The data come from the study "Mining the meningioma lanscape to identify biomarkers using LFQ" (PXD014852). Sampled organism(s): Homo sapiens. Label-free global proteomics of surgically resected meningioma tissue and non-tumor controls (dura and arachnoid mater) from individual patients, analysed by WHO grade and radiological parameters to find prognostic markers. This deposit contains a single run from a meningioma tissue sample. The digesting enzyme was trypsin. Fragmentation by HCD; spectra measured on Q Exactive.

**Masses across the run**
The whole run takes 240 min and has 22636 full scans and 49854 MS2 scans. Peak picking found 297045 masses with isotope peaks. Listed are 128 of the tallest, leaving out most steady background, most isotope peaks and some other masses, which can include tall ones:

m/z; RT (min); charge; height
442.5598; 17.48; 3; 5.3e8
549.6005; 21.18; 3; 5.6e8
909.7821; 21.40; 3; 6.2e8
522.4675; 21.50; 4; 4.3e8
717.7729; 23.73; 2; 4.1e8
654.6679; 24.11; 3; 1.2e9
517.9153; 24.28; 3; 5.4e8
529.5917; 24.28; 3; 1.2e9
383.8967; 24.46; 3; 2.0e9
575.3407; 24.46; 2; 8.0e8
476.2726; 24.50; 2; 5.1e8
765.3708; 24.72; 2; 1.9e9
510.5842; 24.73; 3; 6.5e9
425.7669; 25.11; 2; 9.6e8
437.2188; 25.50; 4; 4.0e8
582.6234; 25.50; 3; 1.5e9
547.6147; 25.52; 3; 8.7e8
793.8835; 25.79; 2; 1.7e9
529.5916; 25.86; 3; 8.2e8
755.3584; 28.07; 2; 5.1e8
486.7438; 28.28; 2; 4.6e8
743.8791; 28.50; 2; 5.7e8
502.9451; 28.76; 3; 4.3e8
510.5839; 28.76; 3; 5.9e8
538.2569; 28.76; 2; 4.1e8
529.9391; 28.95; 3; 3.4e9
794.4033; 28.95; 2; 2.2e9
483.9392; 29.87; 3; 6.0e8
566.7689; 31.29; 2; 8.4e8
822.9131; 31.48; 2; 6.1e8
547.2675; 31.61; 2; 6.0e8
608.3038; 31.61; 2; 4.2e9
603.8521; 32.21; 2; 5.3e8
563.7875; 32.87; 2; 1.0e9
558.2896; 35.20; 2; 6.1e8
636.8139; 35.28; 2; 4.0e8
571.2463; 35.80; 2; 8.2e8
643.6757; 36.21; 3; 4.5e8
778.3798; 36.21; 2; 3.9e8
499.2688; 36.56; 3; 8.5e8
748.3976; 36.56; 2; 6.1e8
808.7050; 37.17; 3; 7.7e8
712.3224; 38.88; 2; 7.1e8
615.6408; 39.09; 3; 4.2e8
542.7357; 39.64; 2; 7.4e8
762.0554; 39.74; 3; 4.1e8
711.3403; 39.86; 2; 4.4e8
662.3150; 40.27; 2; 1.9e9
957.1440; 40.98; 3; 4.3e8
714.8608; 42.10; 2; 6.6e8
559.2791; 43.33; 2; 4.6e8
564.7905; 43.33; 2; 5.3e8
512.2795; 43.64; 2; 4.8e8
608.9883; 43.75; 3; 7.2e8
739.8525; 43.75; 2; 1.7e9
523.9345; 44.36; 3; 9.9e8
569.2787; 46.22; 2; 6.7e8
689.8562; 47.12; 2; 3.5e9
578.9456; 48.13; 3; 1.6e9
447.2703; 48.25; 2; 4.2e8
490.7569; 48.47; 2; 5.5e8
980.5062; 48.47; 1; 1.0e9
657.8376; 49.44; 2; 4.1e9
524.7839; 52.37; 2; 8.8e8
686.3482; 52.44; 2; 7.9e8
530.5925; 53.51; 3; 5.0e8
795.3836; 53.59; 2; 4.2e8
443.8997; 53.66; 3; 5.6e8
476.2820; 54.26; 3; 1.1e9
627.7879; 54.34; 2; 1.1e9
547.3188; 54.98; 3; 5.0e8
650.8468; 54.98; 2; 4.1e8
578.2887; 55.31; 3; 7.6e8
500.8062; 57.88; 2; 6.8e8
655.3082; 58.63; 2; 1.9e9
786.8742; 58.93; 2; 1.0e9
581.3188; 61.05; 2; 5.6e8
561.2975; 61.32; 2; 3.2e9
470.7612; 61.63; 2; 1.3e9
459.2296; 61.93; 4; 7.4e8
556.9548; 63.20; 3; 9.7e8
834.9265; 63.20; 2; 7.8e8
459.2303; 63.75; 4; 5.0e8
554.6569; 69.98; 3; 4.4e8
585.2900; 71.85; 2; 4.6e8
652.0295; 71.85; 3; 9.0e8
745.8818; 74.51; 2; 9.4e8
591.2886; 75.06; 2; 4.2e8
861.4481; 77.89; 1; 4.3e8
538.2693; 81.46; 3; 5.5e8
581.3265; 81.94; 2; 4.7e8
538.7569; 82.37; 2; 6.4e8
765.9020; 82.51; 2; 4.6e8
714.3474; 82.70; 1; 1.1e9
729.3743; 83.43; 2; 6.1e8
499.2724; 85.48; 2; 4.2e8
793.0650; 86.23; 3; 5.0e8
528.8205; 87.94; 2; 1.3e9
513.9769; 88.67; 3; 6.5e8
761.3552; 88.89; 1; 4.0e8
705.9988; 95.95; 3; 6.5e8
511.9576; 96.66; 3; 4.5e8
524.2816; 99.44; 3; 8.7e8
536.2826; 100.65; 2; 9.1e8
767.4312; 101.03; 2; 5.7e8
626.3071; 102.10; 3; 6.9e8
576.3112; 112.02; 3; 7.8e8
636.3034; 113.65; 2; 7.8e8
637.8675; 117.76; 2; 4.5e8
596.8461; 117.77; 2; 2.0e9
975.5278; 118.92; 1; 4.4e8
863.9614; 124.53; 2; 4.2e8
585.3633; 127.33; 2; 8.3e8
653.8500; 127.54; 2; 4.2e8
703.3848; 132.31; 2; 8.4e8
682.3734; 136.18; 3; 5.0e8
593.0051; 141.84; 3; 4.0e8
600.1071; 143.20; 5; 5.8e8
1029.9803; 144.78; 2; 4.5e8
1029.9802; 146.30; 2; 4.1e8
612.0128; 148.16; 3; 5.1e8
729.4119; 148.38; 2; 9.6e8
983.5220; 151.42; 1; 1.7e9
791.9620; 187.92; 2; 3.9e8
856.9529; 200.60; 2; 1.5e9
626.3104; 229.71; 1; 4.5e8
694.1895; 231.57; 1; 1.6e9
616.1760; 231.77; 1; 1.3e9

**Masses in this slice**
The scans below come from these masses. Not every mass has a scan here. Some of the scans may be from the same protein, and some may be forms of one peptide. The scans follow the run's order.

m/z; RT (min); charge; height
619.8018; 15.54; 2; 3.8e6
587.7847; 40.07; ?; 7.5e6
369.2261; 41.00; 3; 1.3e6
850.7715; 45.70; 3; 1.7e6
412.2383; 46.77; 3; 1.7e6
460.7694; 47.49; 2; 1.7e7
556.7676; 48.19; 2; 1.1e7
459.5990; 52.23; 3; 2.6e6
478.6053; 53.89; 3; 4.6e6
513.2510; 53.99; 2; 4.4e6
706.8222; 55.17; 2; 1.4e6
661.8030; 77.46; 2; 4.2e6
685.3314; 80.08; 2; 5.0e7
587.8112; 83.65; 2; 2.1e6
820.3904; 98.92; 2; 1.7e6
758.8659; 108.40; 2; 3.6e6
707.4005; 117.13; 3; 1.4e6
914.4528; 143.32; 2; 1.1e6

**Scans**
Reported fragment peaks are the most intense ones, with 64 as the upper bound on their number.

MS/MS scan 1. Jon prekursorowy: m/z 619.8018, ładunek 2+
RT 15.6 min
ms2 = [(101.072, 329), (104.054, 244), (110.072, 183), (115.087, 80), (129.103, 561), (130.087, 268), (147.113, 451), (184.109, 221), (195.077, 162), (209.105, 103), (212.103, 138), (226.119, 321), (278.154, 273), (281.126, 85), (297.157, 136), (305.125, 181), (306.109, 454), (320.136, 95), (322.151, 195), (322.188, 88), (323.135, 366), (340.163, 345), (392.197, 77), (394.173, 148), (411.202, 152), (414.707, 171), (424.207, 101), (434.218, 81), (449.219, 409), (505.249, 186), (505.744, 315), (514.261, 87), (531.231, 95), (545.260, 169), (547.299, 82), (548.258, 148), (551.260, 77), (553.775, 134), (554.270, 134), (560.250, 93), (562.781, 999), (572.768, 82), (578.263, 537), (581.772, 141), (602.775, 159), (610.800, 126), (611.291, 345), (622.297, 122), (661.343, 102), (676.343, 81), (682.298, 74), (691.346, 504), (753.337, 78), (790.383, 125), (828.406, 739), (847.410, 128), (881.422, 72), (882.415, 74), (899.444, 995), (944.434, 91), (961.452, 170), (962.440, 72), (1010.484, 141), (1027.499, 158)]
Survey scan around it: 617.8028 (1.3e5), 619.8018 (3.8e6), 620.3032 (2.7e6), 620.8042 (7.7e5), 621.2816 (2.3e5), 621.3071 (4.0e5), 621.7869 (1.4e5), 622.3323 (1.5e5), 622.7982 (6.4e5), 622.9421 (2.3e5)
Assignment: NPQAHIEGNMK (confident, 99%)
From: GDP-mannose 4,6 dehydratase (GMDS, O60547)
Marked peaks: Q immonium (101.072) | M immonium (104.054) | H immonium (110.072) | y1-H2O (129.103) | y1-NH3 (130.087) | y1 (147.113) | a2 (184.109) | b2-NH3 (195.077) | int(AH) (209.105) | b2 (212.103) | int(PQ) (226.119) | y2 (278.154) | int(PQA) (297.157) | b3-H2O (322.151) | int(AHI) (322.188) | b3-NH3 (323.135) | b3 (340.163) | y3 (392.197) | b4-NH3 (394.173) | b4 (411.202) | y7++ (414.707) | b8++ (424.207) | int(PQAH) (434.218) | y4 (449.219) | y9-H2O++ (505.249) | y9-NH3++ (505.744) | b5-NH3 (531.231) | int(PQAHI) (547.299) | b5 (548.258) | y10-H2O++ (553.775) | y10-NH3++ (554.270) | y5-H2O (560.250) | y10++ (562.781) | y5 (578.263) | precursor-H2O++ (610.800) | precursor-NH3++ (611.291) | b6 (661.343) | int(PQAHIE) (676.343) | y6 (691.346) | b7 (790.383) | y7 (828.406) | b8 (847.410) | y8-NH3 (882.415) | y8 (899.444) | b9-NH3 (944.434) | b9 (961.452) | y9-NH3 (1010.484) | y9 (1027.499)

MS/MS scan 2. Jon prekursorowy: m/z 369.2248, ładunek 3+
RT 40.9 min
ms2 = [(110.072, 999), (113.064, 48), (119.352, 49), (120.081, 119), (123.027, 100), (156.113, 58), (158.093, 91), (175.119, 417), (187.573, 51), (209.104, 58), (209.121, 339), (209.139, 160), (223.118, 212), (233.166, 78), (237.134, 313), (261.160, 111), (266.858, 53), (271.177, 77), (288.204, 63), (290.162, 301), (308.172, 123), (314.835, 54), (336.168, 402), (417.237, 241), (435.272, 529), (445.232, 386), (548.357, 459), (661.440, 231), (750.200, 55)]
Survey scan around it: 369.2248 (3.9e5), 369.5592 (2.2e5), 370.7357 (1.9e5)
Assignment: HVAHLLFLR (confident, 99%)
From: Alpha-1-acid glycoprotein 2 (ORM2, P19652)
Marked peaks: H immonium (110.072) | F immonium (120.081) | y1-NH3 (158.093) | y1 (175.119) | int(AH) (209.104) | a2 (209.139) | b4++ (223.118) | int(LF-CO) (233.166) | b2 (237.134) | int(LF) (261.160) | y2-NH3 (271.177) | y2 (288.204) | b3-H2O (290.162) | b3 (308.172) | a4 (417.237) | y3 (435.272) | b4 (445.232) | y4 (548.357) | y5 (661.440)

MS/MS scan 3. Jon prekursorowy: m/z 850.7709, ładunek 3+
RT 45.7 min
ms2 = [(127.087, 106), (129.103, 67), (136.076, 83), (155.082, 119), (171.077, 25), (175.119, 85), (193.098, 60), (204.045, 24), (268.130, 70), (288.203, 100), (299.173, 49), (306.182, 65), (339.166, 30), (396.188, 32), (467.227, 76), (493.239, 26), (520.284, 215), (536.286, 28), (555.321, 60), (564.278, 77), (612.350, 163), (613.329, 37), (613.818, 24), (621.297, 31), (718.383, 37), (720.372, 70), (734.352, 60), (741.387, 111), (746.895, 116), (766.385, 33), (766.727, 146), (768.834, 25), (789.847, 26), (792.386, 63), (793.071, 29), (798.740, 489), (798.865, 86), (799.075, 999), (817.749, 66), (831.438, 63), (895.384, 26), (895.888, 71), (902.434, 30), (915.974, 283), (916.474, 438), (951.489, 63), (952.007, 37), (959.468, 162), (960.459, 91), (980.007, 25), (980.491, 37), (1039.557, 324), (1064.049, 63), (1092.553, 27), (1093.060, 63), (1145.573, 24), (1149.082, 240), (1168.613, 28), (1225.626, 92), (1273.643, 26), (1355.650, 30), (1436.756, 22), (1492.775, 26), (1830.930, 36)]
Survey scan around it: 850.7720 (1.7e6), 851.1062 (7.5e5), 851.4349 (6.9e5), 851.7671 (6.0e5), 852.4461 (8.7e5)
Assignment: VGPP(+15.99)GPAGAP(+15.99)GPAGPLGEP(+15.99)GKEGPP(+15.99)GLR (leaning, 65%); alternatively anything else (doubtful, 35%)
From: Collagen alpha-2(V) chain (COL5A2, P05997), if the peptide is right
Marked peaks: a2 (129.103) | y1 (175.119) | int(GPP(+15.99)) (268.130) | y2 (288.203) | int(P(+15.99)GK) (299.173) | int(P(+15.99)GPA) (339.166) | int(P(+15.99)GPAG) (396.188) | int(P(+15.99)GPAGA) (467.227) | int(PP(+15.99)GPAG) (493.239) | y10++ (520.284) | y5 (555.321) | y6 (612.350) | y14++ (718.383) | b9 (720.372) | y7 (741.387) | y15++ (746.895) | y26+++ (798.740) | y26+++ isotope (799.075) | y27+++ (817.749) | y19++ (915.974) | y19++ isotope (916.474) | y20++ (951.489) | y21++ (980.007) | y10 (1039.557) | y23++ (1064.049) | y24++ (1092.553) | y24++ isotope (1093.060) | y25++ (1149.082) | y11 (1168.613) | y12 (1225.626) | y15 (1492.775) | y19 (1830.930)

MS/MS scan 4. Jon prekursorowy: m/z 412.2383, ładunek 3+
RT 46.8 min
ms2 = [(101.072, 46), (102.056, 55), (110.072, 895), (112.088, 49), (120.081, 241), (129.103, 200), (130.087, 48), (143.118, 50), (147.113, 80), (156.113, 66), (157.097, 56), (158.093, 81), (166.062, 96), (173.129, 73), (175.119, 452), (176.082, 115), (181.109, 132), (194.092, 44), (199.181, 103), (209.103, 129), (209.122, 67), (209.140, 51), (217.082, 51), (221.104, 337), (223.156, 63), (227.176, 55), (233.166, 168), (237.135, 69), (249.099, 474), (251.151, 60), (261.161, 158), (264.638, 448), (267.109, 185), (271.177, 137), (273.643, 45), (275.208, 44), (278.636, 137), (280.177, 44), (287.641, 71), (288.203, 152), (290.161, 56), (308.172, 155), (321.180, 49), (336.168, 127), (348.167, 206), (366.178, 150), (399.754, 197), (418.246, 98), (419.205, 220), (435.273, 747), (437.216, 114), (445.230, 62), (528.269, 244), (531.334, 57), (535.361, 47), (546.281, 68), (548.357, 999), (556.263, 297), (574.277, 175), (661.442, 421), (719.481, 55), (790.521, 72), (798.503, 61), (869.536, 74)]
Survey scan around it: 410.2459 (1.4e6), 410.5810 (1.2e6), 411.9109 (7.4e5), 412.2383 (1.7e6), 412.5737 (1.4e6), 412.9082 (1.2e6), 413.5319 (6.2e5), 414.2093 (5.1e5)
Compared with scan 2, the neutral mass is about 129.04 Da heavier. Shared peaks include that scan's y1, y2, y3, y4 and y5. Shifted by that mass, divided by the ion's charge: scan 2's b2 to 366.178 (b3 here), b3 to 437.216 (b4 here), b4 to 574.277 (b5 here), b4++ to 287.641 (b5++ here).
Assignment: EHVAHLLFLR (confident, 99%)
From: Alpha-1-acid glycoprotein 2 (ORM2, P19652)
Marked peaks: a1 (102.056) | H immonium (110.072) | R-NH3 immonium (112.088) | F immonium (120.081) | y1-NH3 (158.093) | y1 (175.119) | int(AH-CO) (181.109) | int(LL-CO) (199.181) | int(AH) (209.103) | int(HV-CO) (209.140) | int(HL-CO) (223.156) | int(LL) (227.176) | int(LF-CO) (233.166) | int(HV) (237.135) | b2-H2O (249.099) | int(HL) (251.151) | int(LF) (261.161) | b2 (267.109) | y2-NH3 (271.177) | b5-H2O++ (278.636) | b5++ (287.641) | y2 (288.203) | int(HVA) (308.172) | b3-H2O (348.167) | b3 (366.178) | y6++ (399.754) | y3-NH3 (418.246) | b4-H2O (419.205) | y3 (435.273) | b4 (437.216) | int(HVAH) (445.230) | y4-NH3 (531.334) | a5 (546.281) | y4 (548.357) | b5-H2O (556.263) | b5 (574.277) | y5 (661.442) | y6 (798.503) | y7 (869.536)

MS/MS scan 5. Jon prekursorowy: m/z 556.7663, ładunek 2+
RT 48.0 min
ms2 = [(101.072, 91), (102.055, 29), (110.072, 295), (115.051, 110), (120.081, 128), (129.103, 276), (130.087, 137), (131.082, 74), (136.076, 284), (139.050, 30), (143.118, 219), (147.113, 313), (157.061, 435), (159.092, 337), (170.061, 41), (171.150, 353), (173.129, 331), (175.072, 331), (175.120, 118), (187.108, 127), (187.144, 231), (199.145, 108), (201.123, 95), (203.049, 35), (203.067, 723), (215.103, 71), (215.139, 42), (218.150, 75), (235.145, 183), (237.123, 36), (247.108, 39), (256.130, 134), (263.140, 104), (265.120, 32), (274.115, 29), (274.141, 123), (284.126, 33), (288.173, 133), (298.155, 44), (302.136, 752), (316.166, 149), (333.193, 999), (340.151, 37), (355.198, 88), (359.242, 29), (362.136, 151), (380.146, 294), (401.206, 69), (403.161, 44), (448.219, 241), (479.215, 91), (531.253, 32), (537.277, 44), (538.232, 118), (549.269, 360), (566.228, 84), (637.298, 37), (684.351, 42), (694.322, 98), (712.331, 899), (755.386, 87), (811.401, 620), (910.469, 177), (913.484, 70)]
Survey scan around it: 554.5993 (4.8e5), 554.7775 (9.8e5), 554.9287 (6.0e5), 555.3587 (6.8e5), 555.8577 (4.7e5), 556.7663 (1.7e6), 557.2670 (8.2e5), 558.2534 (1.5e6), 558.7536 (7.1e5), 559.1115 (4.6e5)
Assignment: SDVVYTDWK (confident, 99%)
From: Alpha-1-acid glycoprotein 1 (ORM1, P02763)
Marked peaks: y1-H2O (129.103) | y1-NH3 (130.087) | Y immonium (136.076) | y1 (147.113) | W immonium (159.092) | int(VV-CO) (171.150) | a2 (175.072) | int(DV-CO) (187.108) | int(VV) (199.145) | b2 (203.067) | int(DV) (215.103) | int(VY-CO) (235.145) | int(YT-CO) (237.123) | int(YT-H2O) (247.108) | int(VY) (263.140) | int(YT) (265.120) | a3 (274.141) | b3-H2O (284.126) | b3 (302.136) | y2-NH3 (316.166) | y2 (333.193) | int(YTD-H2O) (362.136) | int(YTD) (380.146) | b4 (401.206) | int(TDW) (403.161) | y3 (448.219) | int(VYTD) (479.215) | y4-H2O (531.253) | y4 (549.269) | int(YTDW) (566.228) | y5-H2O (694.322) | y5 (712.331) | y6 (811.401) | y7 (910.469)

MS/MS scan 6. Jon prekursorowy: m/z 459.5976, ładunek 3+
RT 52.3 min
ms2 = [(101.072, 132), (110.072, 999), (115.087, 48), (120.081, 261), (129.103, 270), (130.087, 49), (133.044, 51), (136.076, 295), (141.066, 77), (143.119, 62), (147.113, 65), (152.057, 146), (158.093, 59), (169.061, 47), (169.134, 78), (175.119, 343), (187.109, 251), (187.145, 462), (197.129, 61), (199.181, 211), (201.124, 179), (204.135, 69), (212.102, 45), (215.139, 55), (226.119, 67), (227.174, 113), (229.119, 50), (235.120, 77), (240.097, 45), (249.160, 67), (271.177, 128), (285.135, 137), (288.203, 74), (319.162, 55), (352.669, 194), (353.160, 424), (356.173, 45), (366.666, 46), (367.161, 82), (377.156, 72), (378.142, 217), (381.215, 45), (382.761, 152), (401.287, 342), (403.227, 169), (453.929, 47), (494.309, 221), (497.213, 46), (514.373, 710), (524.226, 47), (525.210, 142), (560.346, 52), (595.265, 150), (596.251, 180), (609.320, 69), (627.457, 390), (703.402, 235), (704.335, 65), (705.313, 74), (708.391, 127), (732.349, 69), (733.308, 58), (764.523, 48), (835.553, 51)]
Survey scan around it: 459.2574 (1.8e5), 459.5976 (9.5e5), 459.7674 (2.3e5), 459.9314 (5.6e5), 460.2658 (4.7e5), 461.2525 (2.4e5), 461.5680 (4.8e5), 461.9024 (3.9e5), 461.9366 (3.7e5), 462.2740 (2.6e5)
Assignment: QEHFAHLLILR (confident, 99%)
From: Alpha-1-acid glycoprotein 1 (ORM1, P02763)
Marked peaks: a1 (101.072) | H immonium (110.072) | F immonium (120.081) | y1-NH3 (158.093) | y1 (175.119) | int(LL-CO) (199.181) | int(LL) (227.174) | b2-H2O (240.097) | y2-NH3 (271.177) | int(HF) (285.135) | y2 (288.203) | int(HFA) (356.173) | b6-H2O++ (366.666) | b6-NH3++ (367.161) | b3-H2O (377.156) | b3-NH3 (378.142) | y6++ (382.761) | y3 (401.287) | precursor-NH3+++ (453.929) | y4 (514.373) | b4-H2O (524.226) | b4-NH3 (525.210) | y9++ (560.346) | b5-H2O (595.265) | b5-NH3 (596.251) | y5 (627.457) | b6-NH3 (733.308) | y6 (764.523) | y7 (835.553)

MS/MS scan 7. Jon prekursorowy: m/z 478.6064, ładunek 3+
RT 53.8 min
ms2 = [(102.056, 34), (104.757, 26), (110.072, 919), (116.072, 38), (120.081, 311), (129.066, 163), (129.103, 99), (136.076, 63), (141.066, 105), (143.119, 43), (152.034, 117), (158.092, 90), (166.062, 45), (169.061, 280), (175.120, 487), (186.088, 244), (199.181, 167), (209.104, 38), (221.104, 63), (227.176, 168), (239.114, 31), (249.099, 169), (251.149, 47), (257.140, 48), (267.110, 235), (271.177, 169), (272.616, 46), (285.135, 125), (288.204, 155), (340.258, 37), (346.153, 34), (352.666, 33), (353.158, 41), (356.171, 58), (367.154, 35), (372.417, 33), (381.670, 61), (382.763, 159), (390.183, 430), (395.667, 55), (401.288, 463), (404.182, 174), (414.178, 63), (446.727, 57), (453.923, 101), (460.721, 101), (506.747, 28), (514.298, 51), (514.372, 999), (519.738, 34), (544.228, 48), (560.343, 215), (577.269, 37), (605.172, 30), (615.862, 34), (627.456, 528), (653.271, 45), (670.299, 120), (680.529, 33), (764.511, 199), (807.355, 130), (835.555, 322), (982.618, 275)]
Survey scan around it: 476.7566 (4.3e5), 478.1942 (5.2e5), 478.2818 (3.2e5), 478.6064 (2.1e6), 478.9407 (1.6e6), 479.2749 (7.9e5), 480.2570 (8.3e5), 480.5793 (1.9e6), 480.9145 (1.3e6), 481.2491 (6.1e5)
Compared with scan 6, the neutral mass is about 57.03 Da heavier. The peaks in common include that scan's y2, y3, y4, y5, y6, y6++, y7 and y9++.
Assignment: GQEHFAHLLILR (confident, 99%)
From: Alpha-1-acid glycoprotein 1 (ORM1, P02763)
Marked peaks: E immonium (102.056) | H immonium (110.072) | F immonium (120.081) | a2 (158.092) | b2-NH3 (169.061) | y1 (175.120) | b2 (186.088) | int(LL-CO) (199.181) | int(AH) (209.104) | int(LL) (227.176) | int(EH-CO) (239.114) | int(EH-H2O) (249.099) | int(HL) (251.149) | int(HF-CO) (257.140) | int(EH) (267.110) | y2-NH3 (271.177) | int(HF) (285.135) | y2 (288.204) | int(LLI) (340.258) | int(HFA) (356.171) | y6++ (382.763) | b7-NH3++ (395.667) | y3 (401.288) | b7++ (404.182) | int(EHF) (414.178) | b8++ (460.721) | y4 (514.372) | y9++ (560.343) | y10-H2O++ (615.862) | y5 (627.456) | b6-NH3 (653.271) | b6 (670.299) | y6 (764.511) | b7 (807.355) | y7 (835.555) | y8 (982.618)

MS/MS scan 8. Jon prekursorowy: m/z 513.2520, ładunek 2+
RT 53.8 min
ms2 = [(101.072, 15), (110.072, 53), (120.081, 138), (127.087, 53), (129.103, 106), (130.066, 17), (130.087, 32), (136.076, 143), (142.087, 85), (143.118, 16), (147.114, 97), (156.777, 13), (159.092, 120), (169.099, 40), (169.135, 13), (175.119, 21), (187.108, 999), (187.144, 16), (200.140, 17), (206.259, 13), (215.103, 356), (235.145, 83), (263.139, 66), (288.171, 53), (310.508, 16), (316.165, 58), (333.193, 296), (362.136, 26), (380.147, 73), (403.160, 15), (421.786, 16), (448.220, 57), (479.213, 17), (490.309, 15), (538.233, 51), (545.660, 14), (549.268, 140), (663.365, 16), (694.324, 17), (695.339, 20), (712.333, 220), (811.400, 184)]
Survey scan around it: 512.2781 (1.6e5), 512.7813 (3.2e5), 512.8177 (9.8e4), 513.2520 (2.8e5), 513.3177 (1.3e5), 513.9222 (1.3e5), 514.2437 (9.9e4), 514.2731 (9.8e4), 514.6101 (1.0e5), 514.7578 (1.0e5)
Compared with scan 5, this peptide measures about 87.03 Da lighter. Recurring here: scan 5's y1, y2, y3, y4, y5 and y6. Shifted by that mass: scan 5's b3 to 215.103 (b2 here).
Assignment: DVVYTDWK (confident, 99%)
From: Alpha-1-acid glycoprotein 1 (ORM1, P02763)
Marked peaks: y1-H2O (129.103) | y1-NH3 (130.087) | Y immonium (136.076) | y1 (147.114) | W immonium (159.092) | a2 (187.108) | b2 (215.103) | int(VY-CO) (235.145) | int(VY) (263.139) | y2-NH3 (316.165) | y2 (333.193) | int(YTD-H2O) (362.136) | int(YTD) (380.147) | int(TDW) (403.160) | y3 (448.220) | int(VYTD) (479.213) | y4 (549.268) | y5-H2O (694.324) | y5 (712.333) | y6 (811.400)

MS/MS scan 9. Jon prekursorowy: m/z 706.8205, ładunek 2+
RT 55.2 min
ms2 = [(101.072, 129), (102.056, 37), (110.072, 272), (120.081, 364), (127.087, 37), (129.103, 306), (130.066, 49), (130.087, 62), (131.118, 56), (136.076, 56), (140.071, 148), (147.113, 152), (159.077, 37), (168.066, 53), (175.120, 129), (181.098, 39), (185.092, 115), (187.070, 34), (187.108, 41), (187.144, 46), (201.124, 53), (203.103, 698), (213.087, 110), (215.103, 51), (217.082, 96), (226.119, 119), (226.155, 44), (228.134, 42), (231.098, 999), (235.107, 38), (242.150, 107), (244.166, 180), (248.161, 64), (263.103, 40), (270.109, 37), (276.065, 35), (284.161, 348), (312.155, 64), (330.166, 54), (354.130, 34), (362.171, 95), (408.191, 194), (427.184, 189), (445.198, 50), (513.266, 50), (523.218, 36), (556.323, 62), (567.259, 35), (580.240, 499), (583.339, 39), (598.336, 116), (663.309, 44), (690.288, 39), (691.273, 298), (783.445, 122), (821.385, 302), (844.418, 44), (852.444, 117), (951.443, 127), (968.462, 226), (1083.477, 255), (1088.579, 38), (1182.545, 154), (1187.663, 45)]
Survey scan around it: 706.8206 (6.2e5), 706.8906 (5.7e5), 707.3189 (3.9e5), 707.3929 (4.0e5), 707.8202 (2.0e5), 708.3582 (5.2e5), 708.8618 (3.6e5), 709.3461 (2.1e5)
Assignment: TEVDFLQGDC(+57.02)TK (confident, 99%)
From: GDP-mannose 4,6 dehydratase (GMDS, O60547)
Marked peaks: Q immonium (101.072) | E immonium (102.056) | F immonium (120.081) | y1-H2O (129.103) | y1-NH3 (130.087) | y1 (147.113) | int(VD-CO) (187.108) | a2 (203.103) | b2-H2O (213.087) | int(VD) (215.103) | b2 (231.098) | int(DF-CO) (235.107) | int(LQ) (242.150) | y2 (248.161) | int(DF) (263.103) | int(DC(+57.02)) (276.065) | b3-H2O (312.155) | b3 (330.166) | int(VDF) (362.171) | y3 (408.191) | b4-H2O (427.184) | b4 (445.198) | y4 (523.218) | y5 (580.240) | y6-H2O (690.288) | y6-NH3 (691.273) | y7 (821.385) | y8 (968.462) | y9 (1083.477) | y10 (1182.545)

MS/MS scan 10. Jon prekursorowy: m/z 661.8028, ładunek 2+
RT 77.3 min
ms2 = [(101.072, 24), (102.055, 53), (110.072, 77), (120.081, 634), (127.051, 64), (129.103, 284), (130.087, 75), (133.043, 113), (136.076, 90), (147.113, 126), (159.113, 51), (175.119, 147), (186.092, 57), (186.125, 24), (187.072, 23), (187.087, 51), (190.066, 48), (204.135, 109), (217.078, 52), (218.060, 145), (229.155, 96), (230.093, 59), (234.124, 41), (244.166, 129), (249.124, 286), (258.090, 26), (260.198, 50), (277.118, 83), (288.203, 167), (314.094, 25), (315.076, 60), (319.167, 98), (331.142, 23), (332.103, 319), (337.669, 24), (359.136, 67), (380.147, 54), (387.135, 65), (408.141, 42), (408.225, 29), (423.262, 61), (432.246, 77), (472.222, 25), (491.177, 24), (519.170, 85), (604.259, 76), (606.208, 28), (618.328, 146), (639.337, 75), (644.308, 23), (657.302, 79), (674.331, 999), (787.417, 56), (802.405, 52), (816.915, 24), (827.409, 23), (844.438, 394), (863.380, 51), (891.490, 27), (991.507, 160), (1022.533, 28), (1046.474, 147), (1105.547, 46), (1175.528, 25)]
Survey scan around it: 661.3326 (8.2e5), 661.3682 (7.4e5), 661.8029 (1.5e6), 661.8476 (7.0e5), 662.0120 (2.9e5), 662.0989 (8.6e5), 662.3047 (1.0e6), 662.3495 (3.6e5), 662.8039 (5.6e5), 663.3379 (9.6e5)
Assignment: C(+57.02)GNFGIPC(+57.02)ELR (confident, 99%)
From: Bifunctional phosphoribosylaminoimidazole carboxylase/phosphoribosylaminoimidazole succinocarboxamide synthetase (PAICS, P22234)
Marked peaks: E immonium (102.055) | F immonium (120.081) | a1 (133.043) | y1 (175.119) | a2 (190.066) | b2 (218.060) | int(PC(+57.02)) (258.090) | y2 (288.203) | b3-H2O (314.094) | b3-NH3 (315.076) | b3 (332.103) | y5++ (337.669) | int(PC(+57.02)E) (387.135) | b5-NH3 (519.170) | y5-NH3 (657.302) | y5 (674.331) | y6 (787.417) | y7-NH3 (827.409) | y7 (844.438) | y8 (991.507) | y9 (1105.547)

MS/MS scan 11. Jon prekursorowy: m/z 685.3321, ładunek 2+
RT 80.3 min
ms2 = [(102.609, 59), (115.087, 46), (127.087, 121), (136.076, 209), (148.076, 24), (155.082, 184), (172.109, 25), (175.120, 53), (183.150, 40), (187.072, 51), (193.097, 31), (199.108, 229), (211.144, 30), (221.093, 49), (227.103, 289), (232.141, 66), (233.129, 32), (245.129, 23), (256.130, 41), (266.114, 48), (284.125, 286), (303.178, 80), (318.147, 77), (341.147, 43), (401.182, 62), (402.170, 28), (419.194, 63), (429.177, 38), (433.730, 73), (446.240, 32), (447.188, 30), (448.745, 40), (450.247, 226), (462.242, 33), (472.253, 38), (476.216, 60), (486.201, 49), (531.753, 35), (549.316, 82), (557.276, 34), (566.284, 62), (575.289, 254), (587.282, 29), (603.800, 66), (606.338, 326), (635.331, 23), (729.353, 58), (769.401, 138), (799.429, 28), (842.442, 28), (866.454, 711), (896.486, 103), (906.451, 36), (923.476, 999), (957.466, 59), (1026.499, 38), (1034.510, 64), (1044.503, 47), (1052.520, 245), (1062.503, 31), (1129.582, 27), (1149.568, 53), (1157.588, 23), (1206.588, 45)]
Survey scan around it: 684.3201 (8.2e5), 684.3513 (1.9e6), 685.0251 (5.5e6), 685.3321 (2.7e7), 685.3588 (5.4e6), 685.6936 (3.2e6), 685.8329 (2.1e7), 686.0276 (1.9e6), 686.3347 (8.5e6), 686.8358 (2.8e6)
Assignment: YGPEGPYGVFAGR (confident, 99%)
From: Membrane-associated progesterone receptor component 1 (PGRMC1, O00264)
Marked peaks: int(GP-CO) (127.087) | Y immonium (136.076) | int(GP) (155.082) | y1 (175.120) | int(EG) (187.072) | a2 (193.097) | int(PE-CO) (199.108) | b2 (221.093) | int(PE) (227.103) | y2 (232.141) | int(GPE-H2O) (266.114) | int(GPE) (284.125) | y3 (303.178) | b3 (318.147) | int(GPEG) (341.147) | a4 (419.194) | b4-H2O (429.177) | y8++ (433.730) | b4 (447.188) | y4 (450.247) | y9++ (462.242) | b5-H2O (486.201) | y5 (549.316) | y11-H2O++ (566.284) | y11++ (575.289) | y12++ (603.800) | y6 (606.338) | y7 (769.401) | y8 (866.454) | y9-NH3 (906.451) | y9 (923.476) | y10-H2O (1034.510) | y10 (1052.520) | y11 (1149.568) | y12 (1206.588)

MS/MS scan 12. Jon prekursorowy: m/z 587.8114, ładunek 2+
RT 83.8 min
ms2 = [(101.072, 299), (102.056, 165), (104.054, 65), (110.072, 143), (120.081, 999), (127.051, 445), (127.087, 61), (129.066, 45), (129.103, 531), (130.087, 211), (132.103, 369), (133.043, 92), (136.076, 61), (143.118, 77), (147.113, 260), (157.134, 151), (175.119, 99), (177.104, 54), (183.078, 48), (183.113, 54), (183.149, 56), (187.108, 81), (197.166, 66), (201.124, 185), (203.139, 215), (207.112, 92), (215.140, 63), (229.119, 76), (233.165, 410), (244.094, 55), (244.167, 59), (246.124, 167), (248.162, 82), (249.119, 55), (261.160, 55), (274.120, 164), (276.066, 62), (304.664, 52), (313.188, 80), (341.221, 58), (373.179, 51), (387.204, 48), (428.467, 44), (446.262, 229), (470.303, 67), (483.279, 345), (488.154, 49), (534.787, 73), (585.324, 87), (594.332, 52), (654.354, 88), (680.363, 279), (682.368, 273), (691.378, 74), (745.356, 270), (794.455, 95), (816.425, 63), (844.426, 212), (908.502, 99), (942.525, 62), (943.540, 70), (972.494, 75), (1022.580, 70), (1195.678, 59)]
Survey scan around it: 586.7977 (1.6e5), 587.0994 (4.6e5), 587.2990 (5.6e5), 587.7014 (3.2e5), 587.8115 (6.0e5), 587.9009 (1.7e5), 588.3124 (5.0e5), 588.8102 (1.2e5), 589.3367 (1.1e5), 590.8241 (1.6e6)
Assignment: KLDIDC(+57.02)VQAI (fairly confident, 90%)
From: DNA repair protein complementing XP-C cells (XPC, Q01831)
Marked peaks: Q immonium (101.072) | y1 (132.103) | C(cam) immonium (133.043) | y2 (203.139) | y3-H2O (313.188) | b6++ (373.179) | b4 (470.303) | b5 (585.324) | b6 (745.356) | a7 (816.425) | b7 (844.426) | b8 (972.494)

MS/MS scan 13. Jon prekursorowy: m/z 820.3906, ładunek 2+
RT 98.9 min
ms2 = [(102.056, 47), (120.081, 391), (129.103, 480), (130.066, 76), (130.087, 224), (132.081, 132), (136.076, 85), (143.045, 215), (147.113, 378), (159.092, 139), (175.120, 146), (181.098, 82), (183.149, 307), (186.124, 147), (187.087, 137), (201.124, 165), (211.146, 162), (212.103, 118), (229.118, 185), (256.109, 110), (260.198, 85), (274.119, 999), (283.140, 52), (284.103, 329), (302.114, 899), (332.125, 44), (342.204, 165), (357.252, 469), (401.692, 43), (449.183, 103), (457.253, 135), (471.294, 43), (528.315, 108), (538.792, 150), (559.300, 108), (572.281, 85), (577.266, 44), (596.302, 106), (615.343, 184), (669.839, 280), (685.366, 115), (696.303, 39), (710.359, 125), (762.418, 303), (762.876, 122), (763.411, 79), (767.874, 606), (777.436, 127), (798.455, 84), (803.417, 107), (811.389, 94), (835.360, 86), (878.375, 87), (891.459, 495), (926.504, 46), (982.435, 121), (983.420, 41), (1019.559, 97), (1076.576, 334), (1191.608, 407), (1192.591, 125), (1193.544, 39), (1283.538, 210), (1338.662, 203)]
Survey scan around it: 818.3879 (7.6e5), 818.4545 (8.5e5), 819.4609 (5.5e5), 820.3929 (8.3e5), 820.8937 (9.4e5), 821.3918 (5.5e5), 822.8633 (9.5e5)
Assignment: DWFDGKEFSGNPIK (confident, 99%)
From: RNA-binding protein FUS (FUS, P35637)
Marked peaks: E immonium (102.056) | F immonium (120.081) | y1-H2O (129.103) | y1-NH3 (130.087) | y1 (147.113) | W immonium (159.092) | int(PI-CO) (183.149) | int(GK) (186.124) | int(PI) (211.146) | int(NP) (212.103) | y2 (260.198) | a2 (274.119) | b2-H2O (284.103) | b2 (302.114) | y3 (357.252) | b3 (449.183) | y4 (471.294) | y5 (528.315) | y10++ (538.792) | y11++ (596.302) | y6 (615.343) | y12++ (669.839) | y7 (762.418) | y13++ (762.876) | precursor-H2O++ (811.389) | b7 (878.375) | y8 (891.459) | y9 (1019.559) | y10 (1076.576) | y11 (1191.608) | b11 (1283.538) | y12 (1338.662)

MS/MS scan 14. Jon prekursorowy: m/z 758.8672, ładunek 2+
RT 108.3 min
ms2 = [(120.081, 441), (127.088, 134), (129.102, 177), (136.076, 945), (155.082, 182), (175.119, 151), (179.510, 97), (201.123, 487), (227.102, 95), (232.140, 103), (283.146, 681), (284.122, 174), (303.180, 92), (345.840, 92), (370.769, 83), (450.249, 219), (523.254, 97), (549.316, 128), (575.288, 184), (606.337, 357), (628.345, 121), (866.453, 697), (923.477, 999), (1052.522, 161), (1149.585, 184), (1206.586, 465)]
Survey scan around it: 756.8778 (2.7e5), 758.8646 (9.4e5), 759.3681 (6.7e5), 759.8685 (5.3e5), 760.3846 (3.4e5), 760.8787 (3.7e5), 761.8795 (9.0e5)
Against scan 11, this peptide measures about 147.07 Da heavier. The peaks in common include scan 11's y5, y6, y8, y9, y10, y11, y11++ and y12.
Assignment: FYGPEGPYGVFAGR (confident, 99%)
From: Membrane-associated progesterone receptor component 1 (PGRMC1, O00264)
Marked peaks: F immonium (120.081) | int(GP-CO) (127.088) | Y immonium (136.076) | int(GP) (155.082) | y1 (175.119) | int(PE) (227.102) | y2 (232.140) | a2 (283.146) | int(GPE) (284.122) | y3 (303.180) | y4 (450.249) | y5 (549.316) | y11++ (575.288) | y6 (606.337) | y8 (866.453) | y9 (923.477) | y10 (1052.522) | y11 (1149.585) | y12 (1206.586)

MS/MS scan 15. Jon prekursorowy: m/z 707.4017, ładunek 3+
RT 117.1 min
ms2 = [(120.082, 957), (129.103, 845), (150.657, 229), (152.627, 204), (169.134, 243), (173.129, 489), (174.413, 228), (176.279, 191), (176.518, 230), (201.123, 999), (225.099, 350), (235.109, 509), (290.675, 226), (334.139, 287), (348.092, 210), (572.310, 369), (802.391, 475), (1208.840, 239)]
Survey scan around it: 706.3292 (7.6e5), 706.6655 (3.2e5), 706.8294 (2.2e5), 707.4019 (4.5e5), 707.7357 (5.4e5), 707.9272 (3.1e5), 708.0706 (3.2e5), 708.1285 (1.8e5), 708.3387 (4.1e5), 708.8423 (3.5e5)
Assignment: SLLPVKPVEIEIETPEQAK (tentative, 60%); alternatively anything else (tentative, 40%)
From: DNA repair protein complementing XP-C cells (XPC, Q01831), if the peptide is right
Marked peaks: y1-H2O (129.103) | a2 (173.129) | b2 (201.123) | y5 (572.310) | y7 (802.391)

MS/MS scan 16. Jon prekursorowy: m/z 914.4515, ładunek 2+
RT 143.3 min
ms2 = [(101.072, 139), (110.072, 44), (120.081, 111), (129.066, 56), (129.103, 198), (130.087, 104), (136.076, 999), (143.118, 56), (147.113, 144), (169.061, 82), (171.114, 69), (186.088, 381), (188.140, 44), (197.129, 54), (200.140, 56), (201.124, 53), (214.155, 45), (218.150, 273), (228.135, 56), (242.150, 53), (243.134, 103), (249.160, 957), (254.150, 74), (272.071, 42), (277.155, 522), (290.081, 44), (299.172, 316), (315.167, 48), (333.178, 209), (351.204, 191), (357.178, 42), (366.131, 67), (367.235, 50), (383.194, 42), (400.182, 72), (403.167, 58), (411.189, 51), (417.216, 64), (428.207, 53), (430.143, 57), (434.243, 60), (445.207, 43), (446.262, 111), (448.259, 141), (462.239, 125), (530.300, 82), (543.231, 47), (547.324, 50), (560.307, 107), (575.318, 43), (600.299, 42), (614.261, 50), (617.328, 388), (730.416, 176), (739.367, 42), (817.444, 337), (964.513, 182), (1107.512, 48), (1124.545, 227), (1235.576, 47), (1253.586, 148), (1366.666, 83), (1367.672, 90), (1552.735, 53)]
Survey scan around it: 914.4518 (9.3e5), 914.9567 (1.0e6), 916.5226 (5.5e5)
Assignment: YLGQLEC(+57.02)FSLGNLDAK (confident, 99%)
From: GDP-mannose 4,6 dehydratase (GMDS, O60547)
Marked peaks: Q immonium (101.072) | F immonium (120.081) | y1-H2O (129.103) | y1-NH3 (130.087) | Y immonium (136.076) | int(LG-CO) (143.118) | y1 (147.113) | int(LG) (171.114) | int(GQ) (186.088) | y2-H2O (200.140) | y2-NH3 (201.124) | int(QL-CO) (214.155) | y2 (218.150) | int(NL) (228.135) | int(QL) (242.150) | int(LE) (243.134) | a2 (249.160) | int(EC(+57.02)-H2O) (272.071) | b2 (277.155) | int(EC(+57.02)) (290.081) | int(LGQ) (299.172) | y3-H2O (315.167) | y3 (333.178) | int(GNLD) (400.182) | int(LEC(+57.02)) (403.167) | a4 (434.243) | b4-NH3 (445.207) | y4 (446.262) | b4 (462.239) | a5 (547.324) | y5 (560.307) | b5 (575.318) | y6-NH3 (600.299) | y6 (617.328) | y7 (730.416) | y8 (817.444) | y9 (964.513) | y10-NH3 (1107.512) | y10 (1124.545) | y11-H2O (1235.576) | y11 (1253.586) | y12 (1366.666) | y12 isotope (1367.672)

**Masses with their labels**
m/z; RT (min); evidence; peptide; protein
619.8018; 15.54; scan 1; NPQAHIEGNMK; GMDS
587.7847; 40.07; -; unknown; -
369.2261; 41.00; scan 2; HVAHLLFLR; ORM2
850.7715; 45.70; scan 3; VGPP(+15.99)GPAGAP(+15.99)GPAGPLGEP(+15.99)GKEGPP(+15.99)GLR (uncertain); COL5A2, if the peptide is right
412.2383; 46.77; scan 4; EHVAHLLFLR; ORM2
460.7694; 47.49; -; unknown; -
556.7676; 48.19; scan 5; SDVVYTDWK; ORM1
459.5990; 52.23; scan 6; QEHFAHLLILR; ORM1
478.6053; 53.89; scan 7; GQEHFAHLLILR; ORM1
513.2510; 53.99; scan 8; DVVYTDWK; ORM1
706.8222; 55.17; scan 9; TEVDFLQGDC(+57.02)TK; GMDS
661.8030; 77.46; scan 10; C(+57.02)GNFGIPC(+57.02)ELR; PAICS
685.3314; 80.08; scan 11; YGPEGPYGVFAGR; PGRMC1
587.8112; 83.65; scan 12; KLDIDC(+57.02)VQAI; XPC
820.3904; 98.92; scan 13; DWFDGKEFSGNPIK; FUS
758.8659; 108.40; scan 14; FYGPEGPYGVFAGR; PGRMC1
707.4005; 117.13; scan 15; SLLPVKPVEIEIETPEQAK (uncertain); XPC, if the peptide is right
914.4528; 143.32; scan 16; YLGQLEC(+57.02)FSLGNLDAK; GMDS

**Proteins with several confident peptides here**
- Scans 1, 9 and 16: 3 peptides of GDP-mannose 4,6 dehydratase (GMDS, O60547). These scans cover residues 71-81, 231-246 and 327-338 of its 372 residues.
- Scans 2 and 4: 2 peptides of Alpha-1-acid glycoprotein 2 (ORM2, P19652). These scans cover residues 114-123 of its 201 residues.
- Scans 5, 6, 7 and 8: 4 peptides of Alpha-1-acid glycoprotein 1 (ORM1, P02763). These scans cover residues 112-123 and 171-179 of its 201 residues.
- Scans 11 and 14: 2 peptides of Membrane-associated progesterone receptor component 1 (PGRMC1, O00264). These scans cover residues 106-119 of its 195 residues.